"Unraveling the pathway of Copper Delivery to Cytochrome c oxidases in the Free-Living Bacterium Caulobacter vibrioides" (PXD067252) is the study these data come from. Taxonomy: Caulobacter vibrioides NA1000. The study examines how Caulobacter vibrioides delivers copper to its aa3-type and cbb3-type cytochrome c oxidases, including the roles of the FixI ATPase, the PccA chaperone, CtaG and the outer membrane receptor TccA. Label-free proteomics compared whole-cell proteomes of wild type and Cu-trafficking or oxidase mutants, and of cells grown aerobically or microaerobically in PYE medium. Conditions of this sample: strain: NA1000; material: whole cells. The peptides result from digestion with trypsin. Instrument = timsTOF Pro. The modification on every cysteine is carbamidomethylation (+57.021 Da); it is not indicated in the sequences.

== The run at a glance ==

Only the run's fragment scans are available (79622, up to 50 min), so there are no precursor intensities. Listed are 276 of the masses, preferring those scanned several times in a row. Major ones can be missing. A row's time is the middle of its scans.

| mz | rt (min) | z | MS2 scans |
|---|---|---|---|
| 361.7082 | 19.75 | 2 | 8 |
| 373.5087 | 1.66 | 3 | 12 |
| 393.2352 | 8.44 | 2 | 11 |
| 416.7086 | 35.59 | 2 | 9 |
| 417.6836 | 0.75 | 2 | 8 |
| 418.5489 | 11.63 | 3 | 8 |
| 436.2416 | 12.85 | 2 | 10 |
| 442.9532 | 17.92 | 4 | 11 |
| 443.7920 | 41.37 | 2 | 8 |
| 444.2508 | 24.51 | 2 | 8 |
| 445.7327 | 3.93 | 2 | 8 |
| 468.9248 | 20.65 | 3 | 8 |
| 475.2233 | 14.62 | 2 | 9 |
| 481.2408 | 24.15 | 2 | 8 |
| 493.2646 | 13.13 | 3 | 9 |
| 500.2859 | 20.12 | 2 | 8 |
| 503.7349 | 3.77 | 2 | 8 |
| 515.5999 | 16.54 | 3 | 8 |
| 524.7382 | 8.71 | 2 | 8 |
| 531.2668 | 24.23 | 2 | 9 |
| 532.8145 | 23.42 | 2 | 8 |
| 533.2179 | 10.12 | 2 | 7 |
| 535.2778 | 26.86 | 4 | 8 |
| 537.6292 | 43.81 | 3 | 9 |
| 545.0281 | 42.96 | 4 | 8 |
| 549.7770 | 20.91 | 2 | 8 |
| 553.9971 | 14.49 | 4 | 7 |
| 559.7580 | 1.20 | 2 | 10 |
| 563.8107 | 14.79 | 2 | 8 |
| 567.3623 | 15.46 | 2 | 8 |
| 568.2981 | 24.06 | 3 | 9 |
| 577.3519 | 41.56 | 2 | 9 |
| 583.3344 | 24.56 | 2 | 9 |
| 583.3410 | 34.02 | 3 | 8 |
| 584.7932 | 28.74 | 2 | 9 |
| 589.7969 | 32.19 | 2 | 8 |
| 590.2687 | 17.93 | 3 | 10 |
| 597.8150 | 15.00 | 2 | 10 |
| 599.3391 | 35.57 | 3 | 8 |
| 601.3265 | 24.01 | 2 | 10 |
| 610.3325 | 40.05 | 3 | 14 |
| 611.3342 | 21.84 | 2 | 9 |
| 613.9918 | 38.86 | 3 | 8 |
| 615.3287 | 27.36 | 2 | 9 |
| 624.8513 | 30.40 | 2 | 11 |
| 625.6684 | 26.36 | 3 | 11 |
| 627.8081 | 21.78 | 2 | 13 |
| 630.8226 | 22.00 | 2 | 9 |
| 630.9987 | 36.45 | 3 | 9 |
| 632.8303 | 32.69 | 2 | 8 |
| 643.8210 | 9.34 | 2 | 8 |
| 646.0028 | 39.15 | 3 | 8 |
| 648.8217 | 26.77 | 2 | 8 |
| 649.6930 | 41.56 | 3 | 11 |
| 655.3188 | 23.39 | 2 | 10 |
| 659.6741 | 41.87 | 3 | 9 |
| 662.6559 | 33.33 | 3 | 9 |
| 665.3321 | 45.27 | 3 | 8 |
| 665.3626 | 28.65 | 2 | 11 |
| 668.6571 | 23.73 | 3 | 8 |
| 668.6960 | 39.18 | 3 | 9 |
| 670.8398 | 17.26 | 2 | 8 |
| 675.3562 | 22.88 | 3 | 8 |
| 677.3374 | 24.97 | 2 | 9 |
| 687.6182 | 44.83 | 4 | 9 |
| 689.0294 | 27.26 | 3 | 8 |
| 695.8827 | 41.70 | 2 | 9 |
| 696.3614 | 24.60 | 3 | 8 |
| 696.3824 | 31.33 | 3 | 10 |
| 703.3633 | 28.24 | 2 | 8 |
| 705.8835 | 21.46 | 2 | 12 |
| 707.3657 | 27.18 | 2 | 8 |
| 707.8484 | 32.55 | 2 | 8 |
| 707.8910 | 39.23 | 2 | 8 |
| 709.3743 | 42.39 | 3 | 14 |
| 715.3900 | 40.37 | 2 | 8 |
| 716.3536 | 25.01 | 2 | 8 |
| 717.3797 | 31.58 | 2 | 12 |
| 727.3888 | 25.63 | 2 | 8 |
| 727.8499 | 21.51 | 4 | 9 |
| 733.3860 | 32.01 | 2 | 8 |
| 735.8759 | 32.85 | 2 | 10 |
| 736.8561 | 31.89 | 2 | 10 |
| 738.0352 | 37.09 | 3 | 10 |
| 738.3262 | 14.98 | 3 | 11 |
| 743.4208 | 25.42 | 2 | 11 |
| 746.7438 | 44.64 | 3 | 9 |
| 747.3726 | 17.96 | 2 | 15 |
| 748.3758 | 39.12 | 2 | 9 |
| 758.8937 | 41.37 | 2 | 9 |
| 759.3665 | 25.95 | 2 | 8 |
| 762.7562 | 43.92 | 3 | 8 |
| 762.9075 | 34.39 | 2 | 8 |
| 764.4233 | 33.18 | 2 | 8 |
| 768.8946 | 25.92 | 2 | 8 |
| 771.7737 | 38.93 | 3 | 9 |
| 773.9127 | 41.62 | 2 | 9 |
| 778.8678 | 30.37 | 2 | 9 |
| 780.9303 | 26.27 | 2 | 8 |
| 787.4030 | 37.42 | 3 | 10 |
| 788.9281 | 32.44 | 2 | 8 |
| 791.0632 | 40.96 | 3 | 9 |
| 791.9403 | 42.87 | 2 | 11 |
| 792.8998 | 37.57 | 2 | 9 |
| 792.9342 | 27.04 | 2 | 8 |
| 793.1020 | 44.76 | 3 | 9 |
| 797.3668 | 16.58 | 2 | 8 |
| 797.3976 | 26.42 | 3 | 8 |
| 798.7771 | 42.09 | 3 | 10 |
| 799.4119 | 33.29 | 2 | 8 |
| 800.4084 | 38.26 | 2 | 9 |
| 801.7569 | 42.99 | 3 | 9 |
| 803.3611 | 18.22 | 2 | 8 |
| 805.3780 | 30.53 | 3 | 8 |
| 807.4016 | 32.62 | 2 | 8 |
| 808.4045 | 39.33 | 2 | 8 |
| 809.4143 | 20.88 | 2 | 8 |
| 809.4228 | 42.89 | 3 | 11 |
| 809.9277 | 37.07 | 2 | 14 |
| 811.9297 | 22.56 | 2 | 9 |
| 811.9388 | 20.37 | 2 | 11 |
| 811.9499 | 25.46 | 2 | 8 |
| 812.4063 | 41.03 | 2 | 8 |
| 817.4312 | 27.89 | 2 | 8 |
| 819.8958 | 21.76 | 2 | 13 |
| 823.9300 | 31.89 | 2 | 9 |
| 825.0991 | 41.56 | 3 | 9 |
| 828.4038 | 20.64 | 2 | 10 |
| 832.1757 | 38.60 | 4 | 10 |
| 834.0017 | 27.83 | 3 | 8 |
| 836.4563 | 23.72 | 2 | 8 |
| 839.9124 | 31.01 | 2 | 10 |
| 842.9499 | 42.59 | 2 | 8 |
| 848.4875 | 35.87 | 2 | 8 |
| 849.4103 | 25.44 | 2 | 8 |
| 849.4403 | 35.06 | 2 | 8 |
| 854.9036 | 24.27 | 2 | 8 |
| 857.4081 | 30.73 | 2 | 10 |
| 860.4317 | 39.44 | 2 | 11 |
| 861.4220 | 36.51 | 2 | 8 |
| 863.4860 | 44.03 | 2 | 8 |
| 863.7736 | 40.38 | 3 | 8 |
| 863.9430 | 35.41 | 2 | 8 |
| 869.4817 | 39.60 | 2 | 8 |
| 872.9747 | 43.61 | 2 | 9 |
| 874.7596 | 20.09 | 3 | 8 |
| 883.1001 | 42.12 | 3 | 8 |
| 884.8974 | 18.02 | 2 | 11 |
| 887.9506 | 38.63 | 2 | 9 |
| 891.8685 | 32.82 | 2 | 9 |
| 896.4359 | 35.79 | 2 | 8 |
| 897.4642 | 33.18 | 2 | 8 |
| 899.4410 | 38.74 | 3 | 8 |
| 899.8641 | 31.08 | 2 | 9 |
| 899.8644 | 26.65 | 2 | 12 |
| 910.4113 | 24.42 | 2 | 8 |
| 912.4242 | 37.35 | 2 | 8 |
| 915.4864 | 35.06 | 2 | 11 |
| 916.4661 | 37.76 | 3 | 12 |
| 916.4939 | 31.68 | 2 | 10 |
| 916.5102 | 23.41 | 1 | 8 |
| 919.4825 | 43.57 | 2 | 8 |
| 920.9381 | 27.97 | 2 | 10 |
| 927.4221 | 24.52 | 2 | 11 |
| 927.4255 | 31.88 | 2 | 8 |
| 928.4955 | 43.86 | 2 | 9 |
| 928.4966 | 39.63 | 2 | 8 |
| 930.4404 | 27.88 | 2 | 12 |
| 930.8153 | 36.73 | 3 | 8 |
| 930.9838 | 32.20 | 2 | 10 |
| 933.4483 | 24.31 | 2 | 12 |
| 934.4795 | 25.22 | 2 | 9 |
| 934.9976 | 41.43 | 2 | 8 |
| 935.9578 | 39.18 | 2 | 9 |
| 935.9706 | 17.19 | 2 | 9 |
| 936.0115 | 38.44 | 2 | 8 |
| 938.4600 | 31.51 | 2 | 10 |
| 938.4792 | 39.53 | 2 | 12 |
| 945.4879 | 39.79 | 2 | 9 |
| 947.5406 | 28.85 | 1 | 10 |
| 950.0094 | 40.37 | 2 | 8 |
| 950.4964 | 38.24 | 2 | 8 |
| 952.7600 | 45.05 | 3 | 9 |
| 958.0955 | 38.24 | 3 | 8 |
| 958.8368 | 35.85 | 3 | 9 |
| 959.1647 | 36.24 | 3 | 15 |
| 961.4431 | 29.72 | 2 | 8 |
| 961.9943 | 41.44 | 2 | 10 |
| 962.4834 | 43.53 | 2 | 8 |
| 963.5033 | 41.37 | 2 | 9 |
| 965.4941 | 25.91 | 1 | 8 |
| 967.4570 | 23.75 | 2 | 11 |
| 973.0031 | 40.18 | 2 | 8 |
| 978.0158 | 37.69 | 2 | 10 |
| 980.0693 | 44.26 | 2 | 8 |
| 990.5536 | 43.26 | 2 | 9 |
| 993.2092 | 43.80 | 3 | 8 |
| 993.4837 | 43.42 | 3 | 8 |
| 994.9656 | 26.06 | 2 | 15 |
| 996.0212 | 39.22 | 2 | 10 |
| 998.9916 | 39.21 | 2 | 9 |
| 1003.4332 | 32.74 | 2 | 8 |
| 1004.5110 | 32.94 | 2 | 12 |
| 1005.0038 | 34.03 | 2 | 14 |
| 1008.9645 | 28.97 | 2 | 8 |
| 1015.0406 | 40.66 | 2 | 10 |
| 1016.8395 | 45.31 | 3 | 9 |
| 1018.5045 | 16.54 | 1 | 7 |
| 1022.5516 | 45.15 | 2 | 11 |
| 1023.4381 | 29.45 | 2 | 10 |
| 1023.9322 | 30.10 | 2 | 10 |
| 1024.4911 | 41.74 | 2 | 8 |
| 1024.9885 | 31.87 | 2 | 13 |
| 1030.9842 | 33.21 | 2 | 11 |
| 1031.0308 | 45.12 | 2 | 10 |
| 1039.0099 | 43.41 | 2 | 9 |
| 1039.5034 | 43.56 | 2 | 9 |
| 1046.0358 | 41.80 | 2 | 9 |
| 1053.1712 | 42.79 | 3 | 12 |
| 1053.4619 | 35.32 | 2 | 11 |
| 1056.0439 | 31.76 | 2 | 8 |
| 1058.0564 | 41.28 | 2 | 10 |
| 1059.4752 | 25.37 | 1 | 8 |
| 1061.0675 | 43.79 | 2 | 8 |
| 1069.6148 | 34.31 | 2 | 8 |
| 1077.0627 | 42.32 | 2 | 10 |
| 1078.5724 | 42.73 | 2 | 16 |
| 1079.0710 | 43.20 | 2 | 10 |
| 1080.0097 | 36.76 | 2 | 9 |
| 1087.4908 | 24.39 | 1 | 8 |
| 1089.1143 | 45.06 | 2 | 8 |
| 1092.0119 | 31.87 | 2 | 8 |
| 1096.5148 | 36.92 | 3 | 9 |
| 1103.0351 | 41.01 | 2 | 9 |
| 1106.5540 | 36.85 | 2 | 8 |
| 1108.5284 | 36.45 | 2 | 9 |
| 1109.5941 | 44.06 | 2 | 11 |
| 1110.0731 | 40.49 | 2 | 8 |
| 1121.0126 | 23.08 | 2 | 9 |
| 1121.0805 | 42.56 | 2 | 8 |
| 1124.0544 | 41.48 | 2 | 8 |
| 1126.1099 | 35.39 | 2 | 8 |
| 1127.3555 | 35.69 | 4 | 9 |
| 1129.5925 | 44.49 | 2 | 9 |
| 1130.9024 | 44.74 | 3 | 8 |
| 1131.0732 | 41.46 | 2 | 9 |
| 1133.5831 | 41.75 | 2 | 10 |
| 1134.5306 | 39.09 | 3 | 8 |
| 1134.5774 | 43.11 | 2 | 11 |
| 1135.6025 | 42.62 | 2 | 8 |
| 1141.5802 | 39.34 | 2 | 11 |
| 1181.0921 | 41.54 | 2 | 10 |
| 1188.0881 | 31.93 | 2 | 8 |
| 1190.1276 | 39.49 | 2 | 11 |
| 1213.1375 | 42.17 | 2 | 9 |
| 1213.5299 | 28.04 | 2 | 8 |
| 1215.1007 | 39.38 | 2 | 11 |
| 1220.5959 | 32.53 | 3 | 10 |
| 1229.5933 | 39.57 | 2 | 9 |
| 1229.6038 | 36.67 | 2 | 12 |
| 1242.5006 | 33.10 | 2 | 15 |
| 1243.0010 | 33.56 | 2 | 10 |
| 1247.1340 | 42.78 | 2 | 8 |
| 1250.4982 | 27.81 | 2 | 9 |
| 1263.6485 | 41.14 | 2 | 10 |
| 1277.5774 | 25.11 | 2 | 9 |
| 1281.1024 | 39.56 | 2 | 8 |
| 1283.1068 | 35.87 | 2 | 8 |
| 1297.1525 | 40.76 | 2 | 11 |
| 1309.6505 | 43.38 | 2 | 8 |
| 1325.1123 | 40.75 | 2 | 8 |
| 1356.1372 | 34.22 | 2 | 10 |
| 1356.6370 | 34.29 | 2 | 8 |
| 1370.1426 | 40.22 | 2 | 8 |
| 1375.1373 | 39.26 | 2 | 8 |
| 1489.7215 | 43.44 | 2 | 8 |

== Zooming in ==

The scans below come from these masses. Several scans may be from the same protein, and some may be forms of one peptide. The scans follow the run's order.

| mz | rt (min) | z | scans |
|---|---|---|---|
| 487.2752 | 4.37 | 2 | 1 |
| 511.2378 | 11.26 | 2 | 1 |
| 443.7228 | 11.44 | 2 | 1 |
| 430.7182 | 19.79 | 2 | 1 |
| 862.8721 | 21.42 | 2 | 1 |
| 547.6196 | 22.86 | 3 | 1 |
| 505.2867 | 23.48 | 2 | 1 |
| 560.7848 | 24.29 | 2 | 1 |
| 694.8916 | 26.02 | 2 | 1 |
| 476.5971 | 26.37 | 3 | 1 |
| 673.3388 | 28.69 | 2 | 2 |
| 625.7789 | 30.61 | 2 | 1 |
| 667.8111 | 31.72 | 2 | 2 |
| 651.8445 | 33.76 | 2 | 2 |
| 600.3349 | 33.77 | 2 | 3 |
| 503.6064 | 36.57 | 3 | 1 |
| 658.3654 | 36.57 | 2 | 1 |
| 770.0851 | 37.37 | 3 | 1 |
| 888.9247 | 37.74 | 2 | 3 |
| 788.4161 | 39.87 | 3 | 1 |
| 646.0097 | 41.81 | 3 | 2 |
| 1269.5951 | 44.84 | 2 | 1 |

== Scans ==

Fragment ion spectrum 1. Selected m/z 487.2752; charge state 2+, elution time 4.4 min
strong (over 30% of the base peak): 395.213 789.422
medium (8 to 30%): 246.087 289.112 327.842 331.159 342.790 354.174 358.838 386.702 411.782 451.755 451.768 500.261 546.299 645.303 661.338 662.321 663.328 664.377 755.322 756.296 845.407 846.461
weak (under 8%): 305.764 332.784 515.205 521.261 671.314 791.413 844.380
Peak annotations: 546.299 y4; 789.422 y6 +KD; 395.213 y6++; 451.755 y7++ +L; 386.702 y6-NH3++
Suggested sequence: ALKDQDRK, 0.98
Source protein: TadB-related pilus assembly protein CpaG (cpaG, A0A0H3CC65)

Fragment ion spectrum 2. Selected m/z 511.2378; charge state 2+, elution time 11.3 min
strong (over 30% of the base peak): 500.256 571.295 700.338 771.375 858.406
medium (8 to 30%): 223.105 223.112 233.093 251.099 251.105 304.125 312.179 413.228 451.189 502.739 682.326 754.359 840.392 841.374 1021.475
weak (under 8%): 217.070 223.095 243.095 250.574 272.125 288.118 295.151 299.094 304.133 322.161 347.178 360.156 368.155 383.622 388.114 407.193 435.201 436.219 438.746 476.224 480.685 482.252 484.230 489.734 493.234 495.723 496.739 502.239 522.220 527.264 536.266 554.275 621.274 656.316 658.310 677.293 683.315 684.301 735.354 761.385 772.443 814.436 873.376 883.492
Peak annotations: 312.179 y2 +HR; 413.228 y3 +T; 500.256 y4 +S; 571.295 y5 +A; 700.338 y6 +E; 771.375 y7 +A; 858.406 y8 +S; 251.105 b2 +YS; 451.189 b4 +AE; 522.220 b5 +A; 295.151 y2-NH3; 482.252 y4-H2O; 554.275 y5-NH3; 682.326 y6-H2O; 683.315 y6-NH3; 754.359 y7-NH3; 840.392 y8-H2O; 841.374 y8-NH3; 233.093 b2-H2O; 304.133 b3-H2O; 223.105 a2; 502.239 prec-H2O++; 1021.475 prec; 272.125 int(AEA); 288.118 int(SAE)
Suggested sequence: YSAEASTHR, 0.99
Source protein: Uncharacterized protein (CCNA_00318, A0A0H3C499)

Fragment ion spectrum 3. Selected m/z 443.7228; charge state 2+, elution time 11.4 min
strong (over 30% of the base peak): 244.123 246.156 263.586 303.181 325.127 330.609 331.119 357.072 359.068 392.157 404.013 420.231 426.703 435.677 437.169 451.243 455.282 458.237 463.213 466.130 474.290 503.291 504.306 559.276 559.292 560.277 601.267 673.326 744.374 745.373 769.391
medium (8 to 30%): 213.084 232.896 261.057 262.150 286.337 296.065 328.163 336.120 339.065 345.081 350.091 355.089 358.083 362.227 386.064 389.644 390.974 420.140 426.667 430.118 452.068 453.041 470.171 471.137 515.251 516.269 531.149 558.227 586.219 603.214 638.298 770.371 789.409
Peak annotations: 246.156 y2 +AR; 458.237 y4 +PD; 559.276 y5 +T; 673.326 y6 +N; 744.374 y7 +A; 328.163 b4
Suggested sequence: AAANTPDAR, 0.90
Source protein: TadB-related pilus assembly protein CpaG (cpaG, A0A0H3CC65)

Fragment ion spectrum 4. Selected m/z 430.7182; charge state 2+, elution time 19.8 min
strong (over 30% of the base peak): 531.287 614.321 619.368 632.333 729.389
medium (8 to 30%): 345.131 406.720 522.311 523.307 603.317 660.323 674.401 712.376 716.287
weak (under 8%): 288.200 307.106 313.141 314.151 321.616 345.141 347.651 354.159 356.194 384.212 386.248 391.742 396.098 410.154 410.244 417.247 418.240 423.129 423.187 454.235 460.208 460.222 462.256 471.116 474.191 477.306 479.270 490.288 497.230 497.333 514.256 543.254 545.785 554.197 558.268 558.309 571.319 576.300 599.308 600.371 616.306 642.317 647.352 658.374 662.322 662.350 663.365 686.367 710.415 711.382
Peak annotations: 288.200 y2 +LR; 417.247 y3 +E; 531.287 y4 +N; 632.333 y5 +T; 729.389 y6 +P; 514.256 y4-NH3; 614.321 y5-H2O; 711.382 y6-H2O; 356.194 y6-H2O++; 345.141 int(TNE)
Suggested sequence: MPTNELR, 0.99
Source protein: TadB-related pilus assembly protein CpaG (cpaG, A0A0H3CC65)

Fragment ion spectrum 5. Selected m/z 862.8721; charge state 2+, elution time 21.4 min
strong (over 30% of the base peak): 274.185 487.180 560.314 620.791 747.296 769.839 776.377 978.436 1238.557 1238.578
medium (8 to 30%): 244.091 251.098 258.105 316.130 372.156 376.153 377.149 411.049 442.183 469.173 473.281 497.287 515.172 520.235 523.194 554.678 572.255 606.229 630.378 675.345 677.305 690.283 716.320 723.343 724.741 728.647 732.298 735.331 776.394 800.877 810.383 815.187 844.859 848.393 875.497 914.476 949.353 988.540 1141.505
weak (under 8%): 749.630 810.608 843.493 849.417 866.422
Peak annotations: 274.185 y2 +VR; 473.281 y4 +QA; 560.314 y5 +S; 675.345 y6 +D; 776.394 y7 +T; 978.436 y9 +DS; 1141.505 y10 +Y; 1238.557 y11 +P; 677.305 y12++ +D; 769.839 y15++ +AGG; 258.105 b3 +DAA; 372.156 b5 +GG; 487.180 b6 +D; 747.296 b8 +PY; 949.353 b10 +DS; 469.173 b6-H2O; 376.153 int(DPY)
Suggested sequence: DAAGGDPYDSTDSQAVR, 0.99
Source protein: TonB-dependent receptor (CCNA_00486, A0A0H3C5I6)

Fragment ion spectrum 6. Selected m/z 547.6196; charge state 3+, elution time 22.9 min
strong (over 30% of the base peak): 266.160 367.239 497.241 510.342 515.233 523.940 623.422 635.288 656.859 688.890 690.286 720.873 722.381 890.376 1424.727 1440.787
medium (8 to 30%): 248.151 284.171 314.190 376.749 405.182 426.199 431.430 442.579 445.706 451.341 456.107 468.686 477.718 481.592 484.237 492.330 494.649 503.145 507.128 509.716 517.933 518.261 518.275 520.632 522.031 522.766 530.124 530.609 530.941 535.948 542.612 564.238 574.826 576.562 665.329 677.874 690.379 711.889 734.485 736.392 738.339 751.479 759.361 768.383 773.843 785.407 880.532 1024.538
Peak annotations: 284.171 y2 +HK; 510.342 y4 +LL; 623.422 y5 +L; 751.479 y6 +Q; 880.532 y7 +E; 656.859 y10++ +M[+15.9949]RE; 1440.787 y11 +Q; 720.873 y11++; 785.407 y12++ +E; 523.940 y12+++; 890.376 b7; 509.716 b8++ +Q; 266.160 y2-H2O; 492.330 y4-H2O; 574.826 y9-NH3++; 688.890 y11-CH4SO++; 711.889 y11-H2O++
Suggested sequence: AEQM[+15.9949]REEQLLLHK, 0.99
Source protein: Uncharacterized protein (CCNA_00318, A0A0H3C499)

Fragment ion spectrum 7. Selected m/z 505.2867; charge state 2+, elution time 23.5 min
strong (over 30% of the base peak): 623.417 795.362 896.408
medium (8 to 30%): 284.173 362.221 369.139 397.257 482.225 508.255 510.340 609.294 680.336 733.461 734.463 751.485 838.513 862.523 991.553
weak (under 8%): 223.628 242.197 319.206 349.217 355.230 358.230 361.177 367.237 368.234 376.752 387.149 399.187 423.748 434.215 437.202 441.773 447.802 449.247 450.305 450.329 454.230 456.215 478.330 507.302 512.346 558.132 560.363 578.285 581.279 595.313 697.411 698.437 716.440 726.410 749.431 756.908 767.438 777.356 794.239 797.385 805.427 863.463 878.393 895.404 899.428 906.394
Against scan 6, this peptide measures about 631.28 Da lighter. The peaks in common include scan 6's y2, y4 and y6.
Peak annotations: 284.173 y2 +HK; 397.257 y3 +L; 510.340 y4 +L; 751.485 y6 +QL; 387.149 b3 +EEQ; 726.410 b6 +LLL; 863.463 b7 +H; 734.463 y6-NH3; 862.523 y7-H2O; 369.139 b3-H2O; 482.225 b4-H2O; 595.313 b5-H2O
Suggested sequence: EEQLLLHK, 0.99
Source protein: Uncharacterized protein (CCNA_00318, A0A0H3C499)
Apparently also in the isolation window: LTDATFADR (2+, m/z 505.25): 508.255 y4; 680.336 y6; 795.362 y7; 896.408 y8

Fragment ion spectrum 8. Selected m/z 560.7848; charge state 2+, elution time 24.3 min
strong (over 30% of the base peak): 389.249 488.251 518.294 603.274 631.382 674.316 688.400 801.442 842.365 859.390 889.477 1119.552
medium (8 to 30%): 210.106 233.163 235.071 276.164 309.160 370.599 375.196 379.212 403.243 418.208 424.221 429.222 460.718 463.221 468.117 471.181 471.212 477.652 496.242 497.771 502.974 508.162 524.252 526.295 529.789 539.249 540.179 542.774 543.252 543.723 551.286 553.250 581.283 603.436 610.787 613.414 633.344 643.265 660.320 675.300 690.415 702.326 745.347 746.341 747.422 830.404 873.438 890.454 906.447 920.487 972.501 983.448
Peak annotations: 276.164 y2 +TR; 389.249 y3 +L; 518.294 y4 +E; 631.382 y5 +L; 688.400 y6 +G; 889.477 y8 +SN; 972.501 y9-H2O; 471.181 b5-H2O; 551.286 prec-H2O++
Suggested sequence: ETSNGLELTR isolated at M+1, 0.98
Source protein: FecR family protein (CCNA_01188, A0A0H3C6Q0)

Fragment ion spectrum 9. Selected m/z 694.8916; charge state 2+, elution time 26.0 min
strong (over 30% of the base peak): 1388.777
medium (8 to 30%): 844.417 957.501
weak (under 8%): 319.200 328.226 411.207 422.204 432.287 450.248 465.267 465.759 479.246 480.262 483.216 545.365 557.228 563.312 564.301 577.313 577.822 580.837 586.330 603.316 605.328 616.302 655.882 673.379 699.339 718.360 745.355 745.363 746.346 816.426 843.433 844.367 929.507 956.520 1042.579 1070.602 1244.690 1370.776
Peak annotations: 319.200 y3 +TAK; 432.287 y4 +L; 545.365 y5 +I; 580.837 y11++; 745.355 b7; 844.417 b8 +V; 957.501 b9 +I; 479.246 b9++; 1070.602 b10 +L; 586.330 b11++ +T; 483.216 b4-NH3; 577.313 b11-H2O++; 816.426 a8; 929.507 a9; 1388.777 prec; 328.226 int(ILT)
Suggested sequence: LDRDTSGVILTAK, 0.99
Source protein: Ribosomal large subunit pseudouridine synthase C (CCNA_01343, A0A0H3C7P0)

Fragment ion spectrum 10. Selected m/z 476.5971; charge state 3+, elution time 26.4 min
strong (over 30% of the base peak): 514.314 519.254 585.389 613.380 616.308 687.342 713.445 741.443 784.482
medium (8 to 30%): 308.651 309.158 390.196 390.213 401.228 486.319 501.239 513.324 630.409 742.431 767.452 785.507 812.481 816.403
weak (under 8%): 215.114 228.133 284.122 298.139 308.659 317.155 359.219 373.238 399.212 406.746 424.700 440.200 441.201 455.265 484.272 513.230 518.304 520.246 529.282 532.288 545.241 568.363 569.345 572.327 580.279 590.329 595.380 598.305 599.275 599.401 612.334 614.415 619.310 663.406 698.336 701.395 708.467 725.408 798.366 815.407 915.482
Peak annotations: 390.213 y4; 519.254 y5 +E; 616.308 y6 +P; 308.659 y6++; 687.342 y7 +A; 815.407 y8 +Q; 401.228 b3 +RPF; 514.314 b4 +I; 613.380 b5 +V; 741.443 b6 +Q; 812.481 b7 +A; 406.746 b7++; 455.265 b8++ +P; 501.239 y5-H2O; 598.305 y6-H2O; 599.275 y6-NH3; 798.366 y8-NH3; 595.380 b5-H2O; 373.238 a3; 486.319 a4; 585.389 a5; 713.445 a6; 784.482 a7; 228.133 int(VQ); 284.122 int(PEG); 298.139 int(APE)
Suggested sequence: RPFIVQAPEGSAR, 0.99
Source protein: FecR family protein (CCNA_01188, A0A0H3C6Q0)

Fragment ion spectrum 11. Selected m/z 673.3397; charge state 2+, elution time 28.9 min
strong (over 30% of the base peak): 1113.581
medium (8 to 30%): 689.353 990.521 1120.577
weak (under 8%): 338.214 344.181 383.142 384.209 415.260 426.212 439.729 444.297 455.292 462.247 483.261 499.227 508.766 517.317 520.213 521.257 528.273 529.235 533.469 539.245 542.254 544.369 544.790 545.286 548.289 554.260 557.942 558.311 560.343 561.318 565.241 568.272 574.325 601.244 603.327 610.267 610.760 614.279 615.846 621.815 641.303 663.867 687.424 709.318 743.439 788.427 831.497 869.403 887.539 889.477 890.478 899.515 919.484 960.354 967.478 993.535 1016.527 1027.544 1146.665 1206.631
Peak annotations: 603.327 y5; 919.484 y9; 1016.527 y10 +P; 508.766 y10++; 1113.581 y11 +P; 548.289 y11-H2O++
Suggested sequence: TMPPGSTADELVK, 0.90
Source protein: Uncharacterized protein (CCNA_00318, A0A0H3C499)
Apparently also in the isolation window: LIETTVEVNTAR (2+, m/z 673.37): 558.311 b5; 788.427 y7; 889.477 y8; 990.521 y9

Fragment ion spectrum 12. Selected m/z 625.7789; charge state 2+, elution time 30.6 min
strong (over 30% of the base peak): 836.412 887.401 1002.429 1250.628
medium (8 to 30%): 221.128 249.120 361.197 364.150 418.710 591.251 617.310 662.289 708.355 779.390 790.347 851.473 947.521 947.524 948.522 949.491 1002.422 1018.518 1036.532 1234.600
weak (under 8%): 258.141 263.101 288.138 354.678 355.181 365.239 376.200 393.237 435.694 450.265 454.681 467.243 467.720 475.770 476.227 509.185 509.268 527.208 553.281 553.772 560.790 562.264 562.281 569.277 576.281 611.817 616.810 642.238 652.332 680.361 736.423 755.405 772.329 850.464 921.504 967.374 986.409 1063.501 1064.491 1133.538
Peak annotations: 361.197 y2 +WR; 476.227 y3 +D; 591.251 y4 +D; 662.289 y5 +A; 790.347 y6 +Q; 887.401 y7 +P; 1002.429 y8 +D; 249.120 b2 +TF; 364.150 b3 +D; 772.329 y6-H2O; 435.694 y7-NH3++; 221.128 a2; 527.208 int(PQADD)
Suggested sequence: TFDPQADDWR, 0.99
Source protein: FecR family protein (CCNA_01188, A0A0H3C6Q0)

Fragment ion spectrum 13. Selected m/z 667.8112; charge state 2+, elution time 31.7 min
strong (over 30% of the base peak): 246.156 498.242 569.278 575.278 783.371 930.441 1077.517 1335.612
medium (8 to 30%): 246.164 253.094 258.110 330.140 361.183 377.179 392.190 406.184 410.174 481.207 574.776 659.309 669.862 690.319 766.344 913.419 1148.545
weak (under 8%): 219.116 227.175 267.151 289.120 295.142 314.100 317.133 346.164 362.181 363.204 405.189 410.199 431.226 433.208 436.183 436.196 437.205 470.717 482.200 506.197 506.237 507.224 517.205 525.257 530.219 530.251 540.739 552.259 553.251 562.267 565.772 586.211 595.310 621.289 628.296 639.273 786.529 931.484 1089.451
Peak annotations: 246.156 y2 +AR; 361.183 y3 +D; 498.242 y4 +H; 569.278 y5 +A; 783.371 y7 +DV; 392.190 y7++; 930.441 y8 +F; 1077.517 y9 +F; 1148.545 y10 +A; 574.776 y10++; 258.110 b3 +GEA; 766.344 b7; 1089.451 b10 +AHD; 552.259 y5-NH3; 913.419 y8-NH3; 530.251 y9-H2O++; 565.772 y10-H2O++; 253.094 int(HD); 267.151 int(FF-CO); 295.142 int(FF); 410.174 int(FFD); 433.208 int(FDVA); 481.207 int(AFFD)
Suggested sequence: GEAFFDVAHDAR, 0.99
Source protein: FecR family protein (CCNA_01188, A0A0H3C6Q0)

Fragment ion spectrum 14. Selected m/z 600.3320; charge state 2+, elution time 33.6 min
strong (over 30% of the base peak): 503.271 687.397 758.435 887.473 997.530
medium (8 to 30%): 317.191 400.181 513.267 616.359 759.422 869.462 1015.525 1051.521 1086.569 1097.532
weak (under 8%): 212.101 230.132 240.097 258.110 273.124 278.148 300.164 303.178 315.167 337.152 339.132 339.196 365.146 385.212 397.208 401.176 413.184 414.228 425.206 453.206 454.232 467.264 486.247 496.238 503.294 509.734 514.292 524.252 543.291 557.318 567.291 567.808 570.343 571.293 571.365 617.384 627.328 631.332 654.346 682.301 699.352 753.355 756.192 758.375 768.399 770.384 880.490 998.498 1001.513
Peak annotations: 317.191 y3 +AAR; 503.271 y4 +W; 616.359 y5 +L; 687.397 y6 +A; 758.435 y7 +A; 887.473 y8 +E; 1015.525 y9 +Q; 1086.569 y10 +A; 513.267 b5; 300.164 y3-NH3; 486.247 y4-NH3; 869.462 y8-H2O; 997.530 y9-H2O; 998.498 y9-NH3; 425.206 b4-NH3; 496.238 b5-NH3; 240.097 int(QE-H2O); 258.110 int(QE); 400.181 int(AQEA)
Suggested sequence: IAQEAALWAAR, 0.99
Source protein: FecR family protein (CCNA_01188, A0A0H3C6Q0)

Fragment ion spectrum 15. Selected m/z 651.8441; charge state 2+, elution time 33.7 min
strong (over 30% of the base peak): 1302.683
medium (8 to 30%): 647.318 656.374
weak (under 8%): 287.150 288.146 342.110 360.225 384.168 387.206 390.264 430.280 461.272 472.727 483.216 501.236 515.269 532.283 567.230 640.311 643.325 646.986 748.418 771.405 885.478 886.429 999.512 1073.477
Peak annotations: 430.280 y4; 656.374 y6 +PE; 771.405 y7 +D; 886.429 y8 +D; 999.512 y9 +L; 532.283 b4; 647.318 b5 +D; 472.727 b8++ +PEA; 287.150 b2-NH3; 515.269 b4-NH3; 643.325 prec-NH3++; 1302.683 prec
Suggested sequence: FRLDDPEALAR, 0.99
Source protein: FecR family protein (CCNA_01188, A0A0H3C6Q0)

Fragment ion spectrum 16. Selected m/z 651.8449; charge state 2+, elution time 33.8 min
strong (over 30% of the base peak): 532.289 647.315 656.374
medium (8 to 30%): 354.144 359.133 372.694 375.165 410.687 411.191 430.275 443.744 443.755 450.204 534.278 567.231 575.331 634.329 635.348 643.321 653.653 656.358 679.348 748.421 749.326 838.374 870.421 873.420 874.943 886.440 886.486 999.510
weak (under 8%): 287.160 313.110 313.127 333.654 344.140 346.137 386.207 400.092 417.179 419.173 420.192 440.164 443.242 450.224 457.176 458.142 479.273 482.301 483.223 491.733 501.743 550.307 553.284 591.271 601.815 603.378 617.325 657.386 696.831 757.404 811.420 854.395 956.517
Same precursor as scan 15 and at about the same time. Recurring here: that scan's b4, b5, y4, y6, y8 and y9.
Peak annotations: 430.275 y4; 656.374 y6 +PE; 386.207 y7++ +D; 886.440 y8 +D; 999.510 y9 +L; 532.289 b4; 647.315 b5 +D; 372.694 b6++ +P; 873.420 b7 +E; 643.321 prec-NH3++
Suggested sequence: FRLDDPEALAR, 0.99
Source protein: FecR family protein (CCNA_01188, A0A0H3C6Q0)

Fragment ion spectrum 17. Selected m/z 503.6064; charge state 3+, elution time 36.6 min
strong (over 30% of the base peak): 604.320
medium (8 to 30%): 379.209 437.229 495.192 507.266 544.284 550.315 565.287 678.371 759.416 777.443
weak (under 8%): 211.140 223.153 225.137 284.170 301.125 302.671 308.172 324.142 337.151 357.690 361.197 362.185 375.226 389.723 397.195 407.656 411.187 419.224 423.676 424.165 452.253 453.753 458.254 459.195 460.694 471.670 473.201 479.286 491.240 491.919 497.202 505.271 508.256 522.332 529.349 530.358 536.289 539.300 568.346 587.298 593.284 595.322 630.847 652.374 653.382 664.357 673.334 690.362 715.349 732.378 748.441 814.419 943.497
Peak annotations: 379.209 y3 +FGR; 507.266 y4 +Q; 604.320 y5 +P; 732.378 y6 +Q; 437.229 b3 +IWH; 550.315 b4 +L; 678.371 b5 +Q; 777.443 b6 +V; 361.197 y3-H2O; 362.185 y3-NH3; 587.298 y5-NH3; 715.349 y6-NH3; 814.419 y7-NH3; 324.142 int(WH); 565.287 int(WHLQ)
Suggested sequence: IWHLQVQPQFGR, 0.99
Source protein: Uncharacterized protein (CCNA_00318, A0A0H3C499)

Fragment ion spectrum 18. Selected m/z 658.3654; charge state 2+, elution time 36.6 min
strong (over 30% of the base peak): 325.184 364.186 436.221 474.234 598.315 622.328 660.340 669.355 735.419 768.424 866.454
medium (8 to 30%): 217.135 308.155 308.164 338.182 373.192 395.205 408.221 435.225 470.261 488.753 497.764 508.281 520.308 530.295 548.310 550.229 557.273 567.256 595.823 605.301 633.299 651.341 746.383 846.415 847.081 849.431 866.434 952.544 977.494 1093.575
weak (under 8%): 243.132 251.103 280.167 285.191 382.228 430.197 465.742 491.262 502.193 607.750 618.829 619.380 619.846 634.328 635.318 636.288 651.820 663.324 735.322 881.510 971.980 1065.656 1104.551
Peak annotations: 470.261 y4; 598.315 y6 +GA; 669.355 y7 +A; 768.424 y8 +V; 881.510 y9 +I; 952.544 y10 +A; 251.103 b2 +SY; 364.186 b3 +L; 435.225 b4 +A; 548.310 b5 +I; 651.341 y7-H2O; 530.295 b5-H2O
Suggested sequence: SYLAIVAGAPEPK, 0.99
Source protein: Ribosomal large subunit pseudouridine synthase C (CCNA_01343, A0A0H3C7P0)

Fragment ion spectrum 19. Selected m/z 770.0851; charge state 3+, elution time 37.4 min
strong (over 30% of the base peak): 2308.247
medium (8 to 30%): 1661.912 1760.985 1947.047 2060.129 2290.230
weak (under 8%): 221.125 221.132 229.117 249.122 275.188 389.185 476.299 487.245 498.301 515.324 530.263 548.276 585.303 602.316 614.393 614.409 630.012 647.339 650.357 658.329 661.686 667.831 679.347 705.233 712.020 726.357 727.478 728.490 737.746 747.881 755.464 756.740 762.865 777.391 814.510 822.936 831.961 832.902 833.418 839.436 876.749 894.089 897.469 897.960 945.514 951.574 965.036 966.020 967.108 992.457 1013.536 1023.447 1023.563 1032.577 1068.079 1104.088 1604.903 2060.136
Peak annotations: 515.324 y4; 614.393 y5 +V; 727.478 y6 +L; 814.510 y7 +S; 951.574 y8 +H; 476.299 y8++; 1604.903 y14; 1661.912 y15 +G; 1760.985 y16 +V; 945.514 y17++ +E; 1947.047 y18 +G; 2060.129 y19 +L; 1104.088 y20++ +F; 249.122 b2 +TF; 548.276 b5 +LGE; 647.339 b6 +V; 679.347 b13++; 747.881 b14++ +H; 897.469 b17++ +SLV; 498.301 y4-NH3; 822.936 y15-NH3++; 965.036 y18-H2O++; 530.263 b5-H2O; 221.132 a2; 2308.247 prec; 229.117 int(EV)
Suggested sequence: TFLGEVGPRPSTDHSLVLLNR, 0.99
Source protein: Uncharacterized protein (CCNA_00318, A0A0H3C499)

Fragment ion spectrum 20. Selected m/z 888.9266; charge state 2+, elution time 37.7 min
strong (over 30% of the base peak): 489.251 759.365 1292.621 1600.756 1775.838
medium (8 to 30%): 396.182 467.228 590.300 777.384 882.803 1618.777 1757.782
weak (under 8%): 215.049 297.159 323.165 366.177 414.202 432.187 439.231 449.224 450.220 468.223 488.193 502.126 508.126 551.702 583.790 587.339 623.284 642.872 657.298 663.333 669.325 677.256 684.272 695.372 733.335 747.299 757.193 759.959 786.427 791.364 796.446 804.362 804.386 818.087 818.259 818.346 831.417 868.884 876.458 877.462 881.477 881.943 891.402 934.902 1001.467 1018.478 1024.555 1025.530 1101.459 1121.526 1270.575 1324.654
Peak annotations: 489.251 y5; 590.300 y6 +T; 1292.621 y12; 759.365 y15++ +PGA; 1618.777 y16 +T; 414.202 b5; 669.325 b8 +APS; 1001.467 b11 +FGQ; 1600.756 y16-H2O; 467.228 b6-H2O; 1270.575 b13-H2O
Suggested sequence: ASTPGAPSFGQWTPMGGK, 0.90
Source protein: Uncharacterized protein (CCNA_00318, A0A0H3C499)

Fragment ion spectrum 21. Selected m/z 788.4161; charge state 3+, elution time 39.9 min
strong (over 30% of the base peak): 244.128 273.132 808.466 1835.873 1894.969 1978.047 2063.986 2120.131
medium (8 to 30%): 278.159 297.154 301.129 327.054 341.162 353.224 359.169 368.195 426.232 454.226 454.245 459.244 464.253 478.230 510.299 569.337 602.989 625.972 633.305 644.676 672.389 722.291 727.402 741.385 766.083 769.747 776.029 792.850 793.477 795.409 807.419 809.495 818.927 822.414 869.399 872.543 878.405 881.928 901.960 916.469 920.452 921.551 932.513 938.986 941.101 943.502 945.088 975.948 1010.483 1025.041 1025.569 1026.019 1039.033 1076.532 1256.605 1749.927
Peak annotations: 808.466 y7; 921.551 y8 +L; 818.927 y14++; 1749.927 y15 +I; 1978.047 y17 +DL; 1025.041 y18++ +A; 2120.131 y19 +A; 244.128 b3 +AAT; 727.402 b8; 1256.605 b13; 297.154 b4-H2O; 368.195 b5-H2O; 341.162 int(ATW-H2O); 359.169 int(ATW)
Suggested sequence: AATAADLINENATWLPPDPVRK, 0.90
Source protein: Uncharacterized protein (CCNA_00318, A0A0H3C499)

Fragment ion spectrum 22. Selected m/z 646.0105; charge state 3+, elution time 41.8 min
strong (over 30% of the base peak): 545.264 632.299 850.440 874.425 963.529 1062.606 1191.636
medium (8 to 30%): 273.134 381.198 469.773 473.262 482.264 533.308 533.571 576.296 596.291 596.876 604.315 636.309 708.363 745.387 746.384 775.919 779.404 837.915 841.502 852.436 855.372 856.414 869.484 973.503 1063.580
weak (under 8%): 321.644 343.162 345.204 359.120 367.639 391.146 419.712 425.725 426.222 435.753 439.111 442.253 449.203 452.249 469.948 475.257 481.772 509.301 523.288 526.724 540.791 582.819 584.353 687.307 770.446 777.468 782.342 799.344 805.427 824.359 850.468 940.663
Peak annotations: 545.264 y5; 273.134 y5++; 632.299 y6 +S; 745.387 y7 +L; 874.425 y8 +E; 973.503 y9 +V; 708.363 b7; 779.404 b8 +A; 850.440 b9 +A; 425.725 b9++; 963.529 b10 +L; 482.264 b10++; 1062.606 b11 +V; 1191.636 b12 +E; 856.414 y8-H2O; 852.436 y17-H2O++; 381.198 b8-H2O++; 473.262 b10-H2O++; 523.288 b11-NH3++
Suggested sequence: TLAHN[+0.9840]GLAALVELSPDTGR, 0.80
Source protein: Ribosomal large subunit pseudouridine synthase C (CCNA_01343, A0A0H3C7P0), if the peptide is right

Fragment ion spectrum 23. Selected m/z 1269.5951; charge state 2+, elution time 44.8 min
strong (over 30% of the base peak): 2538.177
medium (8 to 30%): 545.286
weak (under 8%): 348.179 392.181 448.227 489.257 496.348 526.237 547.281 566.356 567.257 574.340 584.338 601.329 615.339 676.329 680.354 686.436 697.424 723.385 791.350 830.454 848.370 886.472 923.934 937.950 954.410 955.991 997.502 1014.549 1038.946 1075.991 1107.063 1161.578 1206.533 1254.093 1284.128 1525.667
Peak annotations: no assignments
Suggested sequence: none found

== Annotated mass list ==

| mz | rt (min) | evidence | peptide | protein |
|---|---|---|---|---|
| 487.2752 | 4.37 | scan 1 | ALKDQDRK | cpaG |
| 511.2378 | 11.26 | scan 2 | YSAEASTHR | Uncharacterized protein (A0A0H3C499) |
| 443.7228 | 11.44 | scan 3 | AAANTPDAR | cpaG |
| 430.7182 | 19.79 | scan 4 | MPTNELR | cpaG |
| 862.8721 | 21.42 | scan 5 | DAAGGDPYDSTDSQAVR | TonB-dependent receptor (A0A0H3C5I6) |
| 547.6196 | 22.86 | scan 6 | AEQM[+15.9949]REEQLLLHK | Uncharacterized protein (A0A0H3C499) |
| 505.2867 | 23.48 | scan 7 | EEQLLLHK | Uncharacterized protein (A0A0H3C499) |
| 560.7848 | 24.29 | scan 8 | ETSNGLELTR isolated at M+1 | FecR family protein (A0A0H3C6Q0) |
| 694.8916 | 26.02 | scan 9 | LDRDTSGVILTAK | Ribosomal large subunit pseudouridine synthase C (A0A0H3C7P0) |
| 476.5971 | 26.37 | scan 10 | RPFIVQAPEGSAR | FecR family protein (A0A0H3C6Q0) |
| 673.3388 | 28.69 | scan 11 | TMPPGSTADELVK | Uncharacterized protein (A0A0H3C499) |
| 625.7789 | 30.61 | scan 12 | TFDPQADDWR | FecR family protein (A0A0H3C6Q0) |
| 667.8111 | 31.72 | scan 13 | GEAFFDVAHDAR | FecR family protein (A0A0H3C6Q0) |
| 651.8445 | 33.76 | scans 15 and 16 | FRLDDPEALAR | FecR family protein (A0A0H3C6Q0) |
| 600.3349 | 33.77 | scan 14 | IAQEAALWAAR | FecR family protein (A0A0H3C6Q0) |
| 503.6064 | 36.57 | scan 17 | IWHLQVQPQFGR | Uncharacterized protein (A0A0H3C499) |
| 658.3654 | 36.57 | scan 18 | SYLAIVAGAPEPK | Ribosomal large subunit pseudouridine synthase C (A0A0H3C7P0) |
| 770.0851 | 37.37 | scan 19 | TFLGEVGPRPSTDHSLVLLNR | Uncharacterized protein (A0A0H3C499) |
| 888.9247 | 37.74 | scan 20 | ASTPGAPSFGQWTPMGGK | Uncharacterized protein (A0A0H3C499) |
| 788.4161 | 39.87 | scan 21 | AATAADLINENATWLPPDPVRK | Uncharacterized protein (A0A0H3C499) |
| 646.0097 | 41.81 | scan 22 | TLAHN[+0.9840]GLAALVELSPDTGR (uncertain) | Ribosomal large subunit pseudouridine synthase C (A0A0H3C7P0), if the peptide is right |
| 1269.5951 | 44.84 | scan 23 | unknown | - |

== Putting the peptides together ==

- Scans 1, 3 and 4: 3 peptides of TadB-related pilus assembly protein CpaG (cpaG, A0A0H3CC65). These scans cover residues 52-60, 67-74 and 214-220 of its 325 residues.
- Scans 2, 6, 7, 11, 17, 19, 20 and 21: 8 peptides of Uncharacterized protein (CCNA_00318, A0A0H3C499). These scans cover residues 27-35, 54-74, 104-116, 123-140, 161-173, 175-196 and 205-216 of its 319 residues.
- Scans 8, 10, 12, 13, 14, 15 and 16: 6 peptides of FecR family protein (CCNA_01188, A0A0H3C6Q0). These scans cover residues 4-14, 145-169, 225-234, 276-286 and 298-307 of its 307 residues.
- Scans 9 and 18: 2 peptides of Ribosomal large subunit pseudouridine synthase C (CCNA_01343, A0A0H3C7P0). These scans cover residues 85-97 and 117-129 of its 270 residues. Scan 22 may belong here too.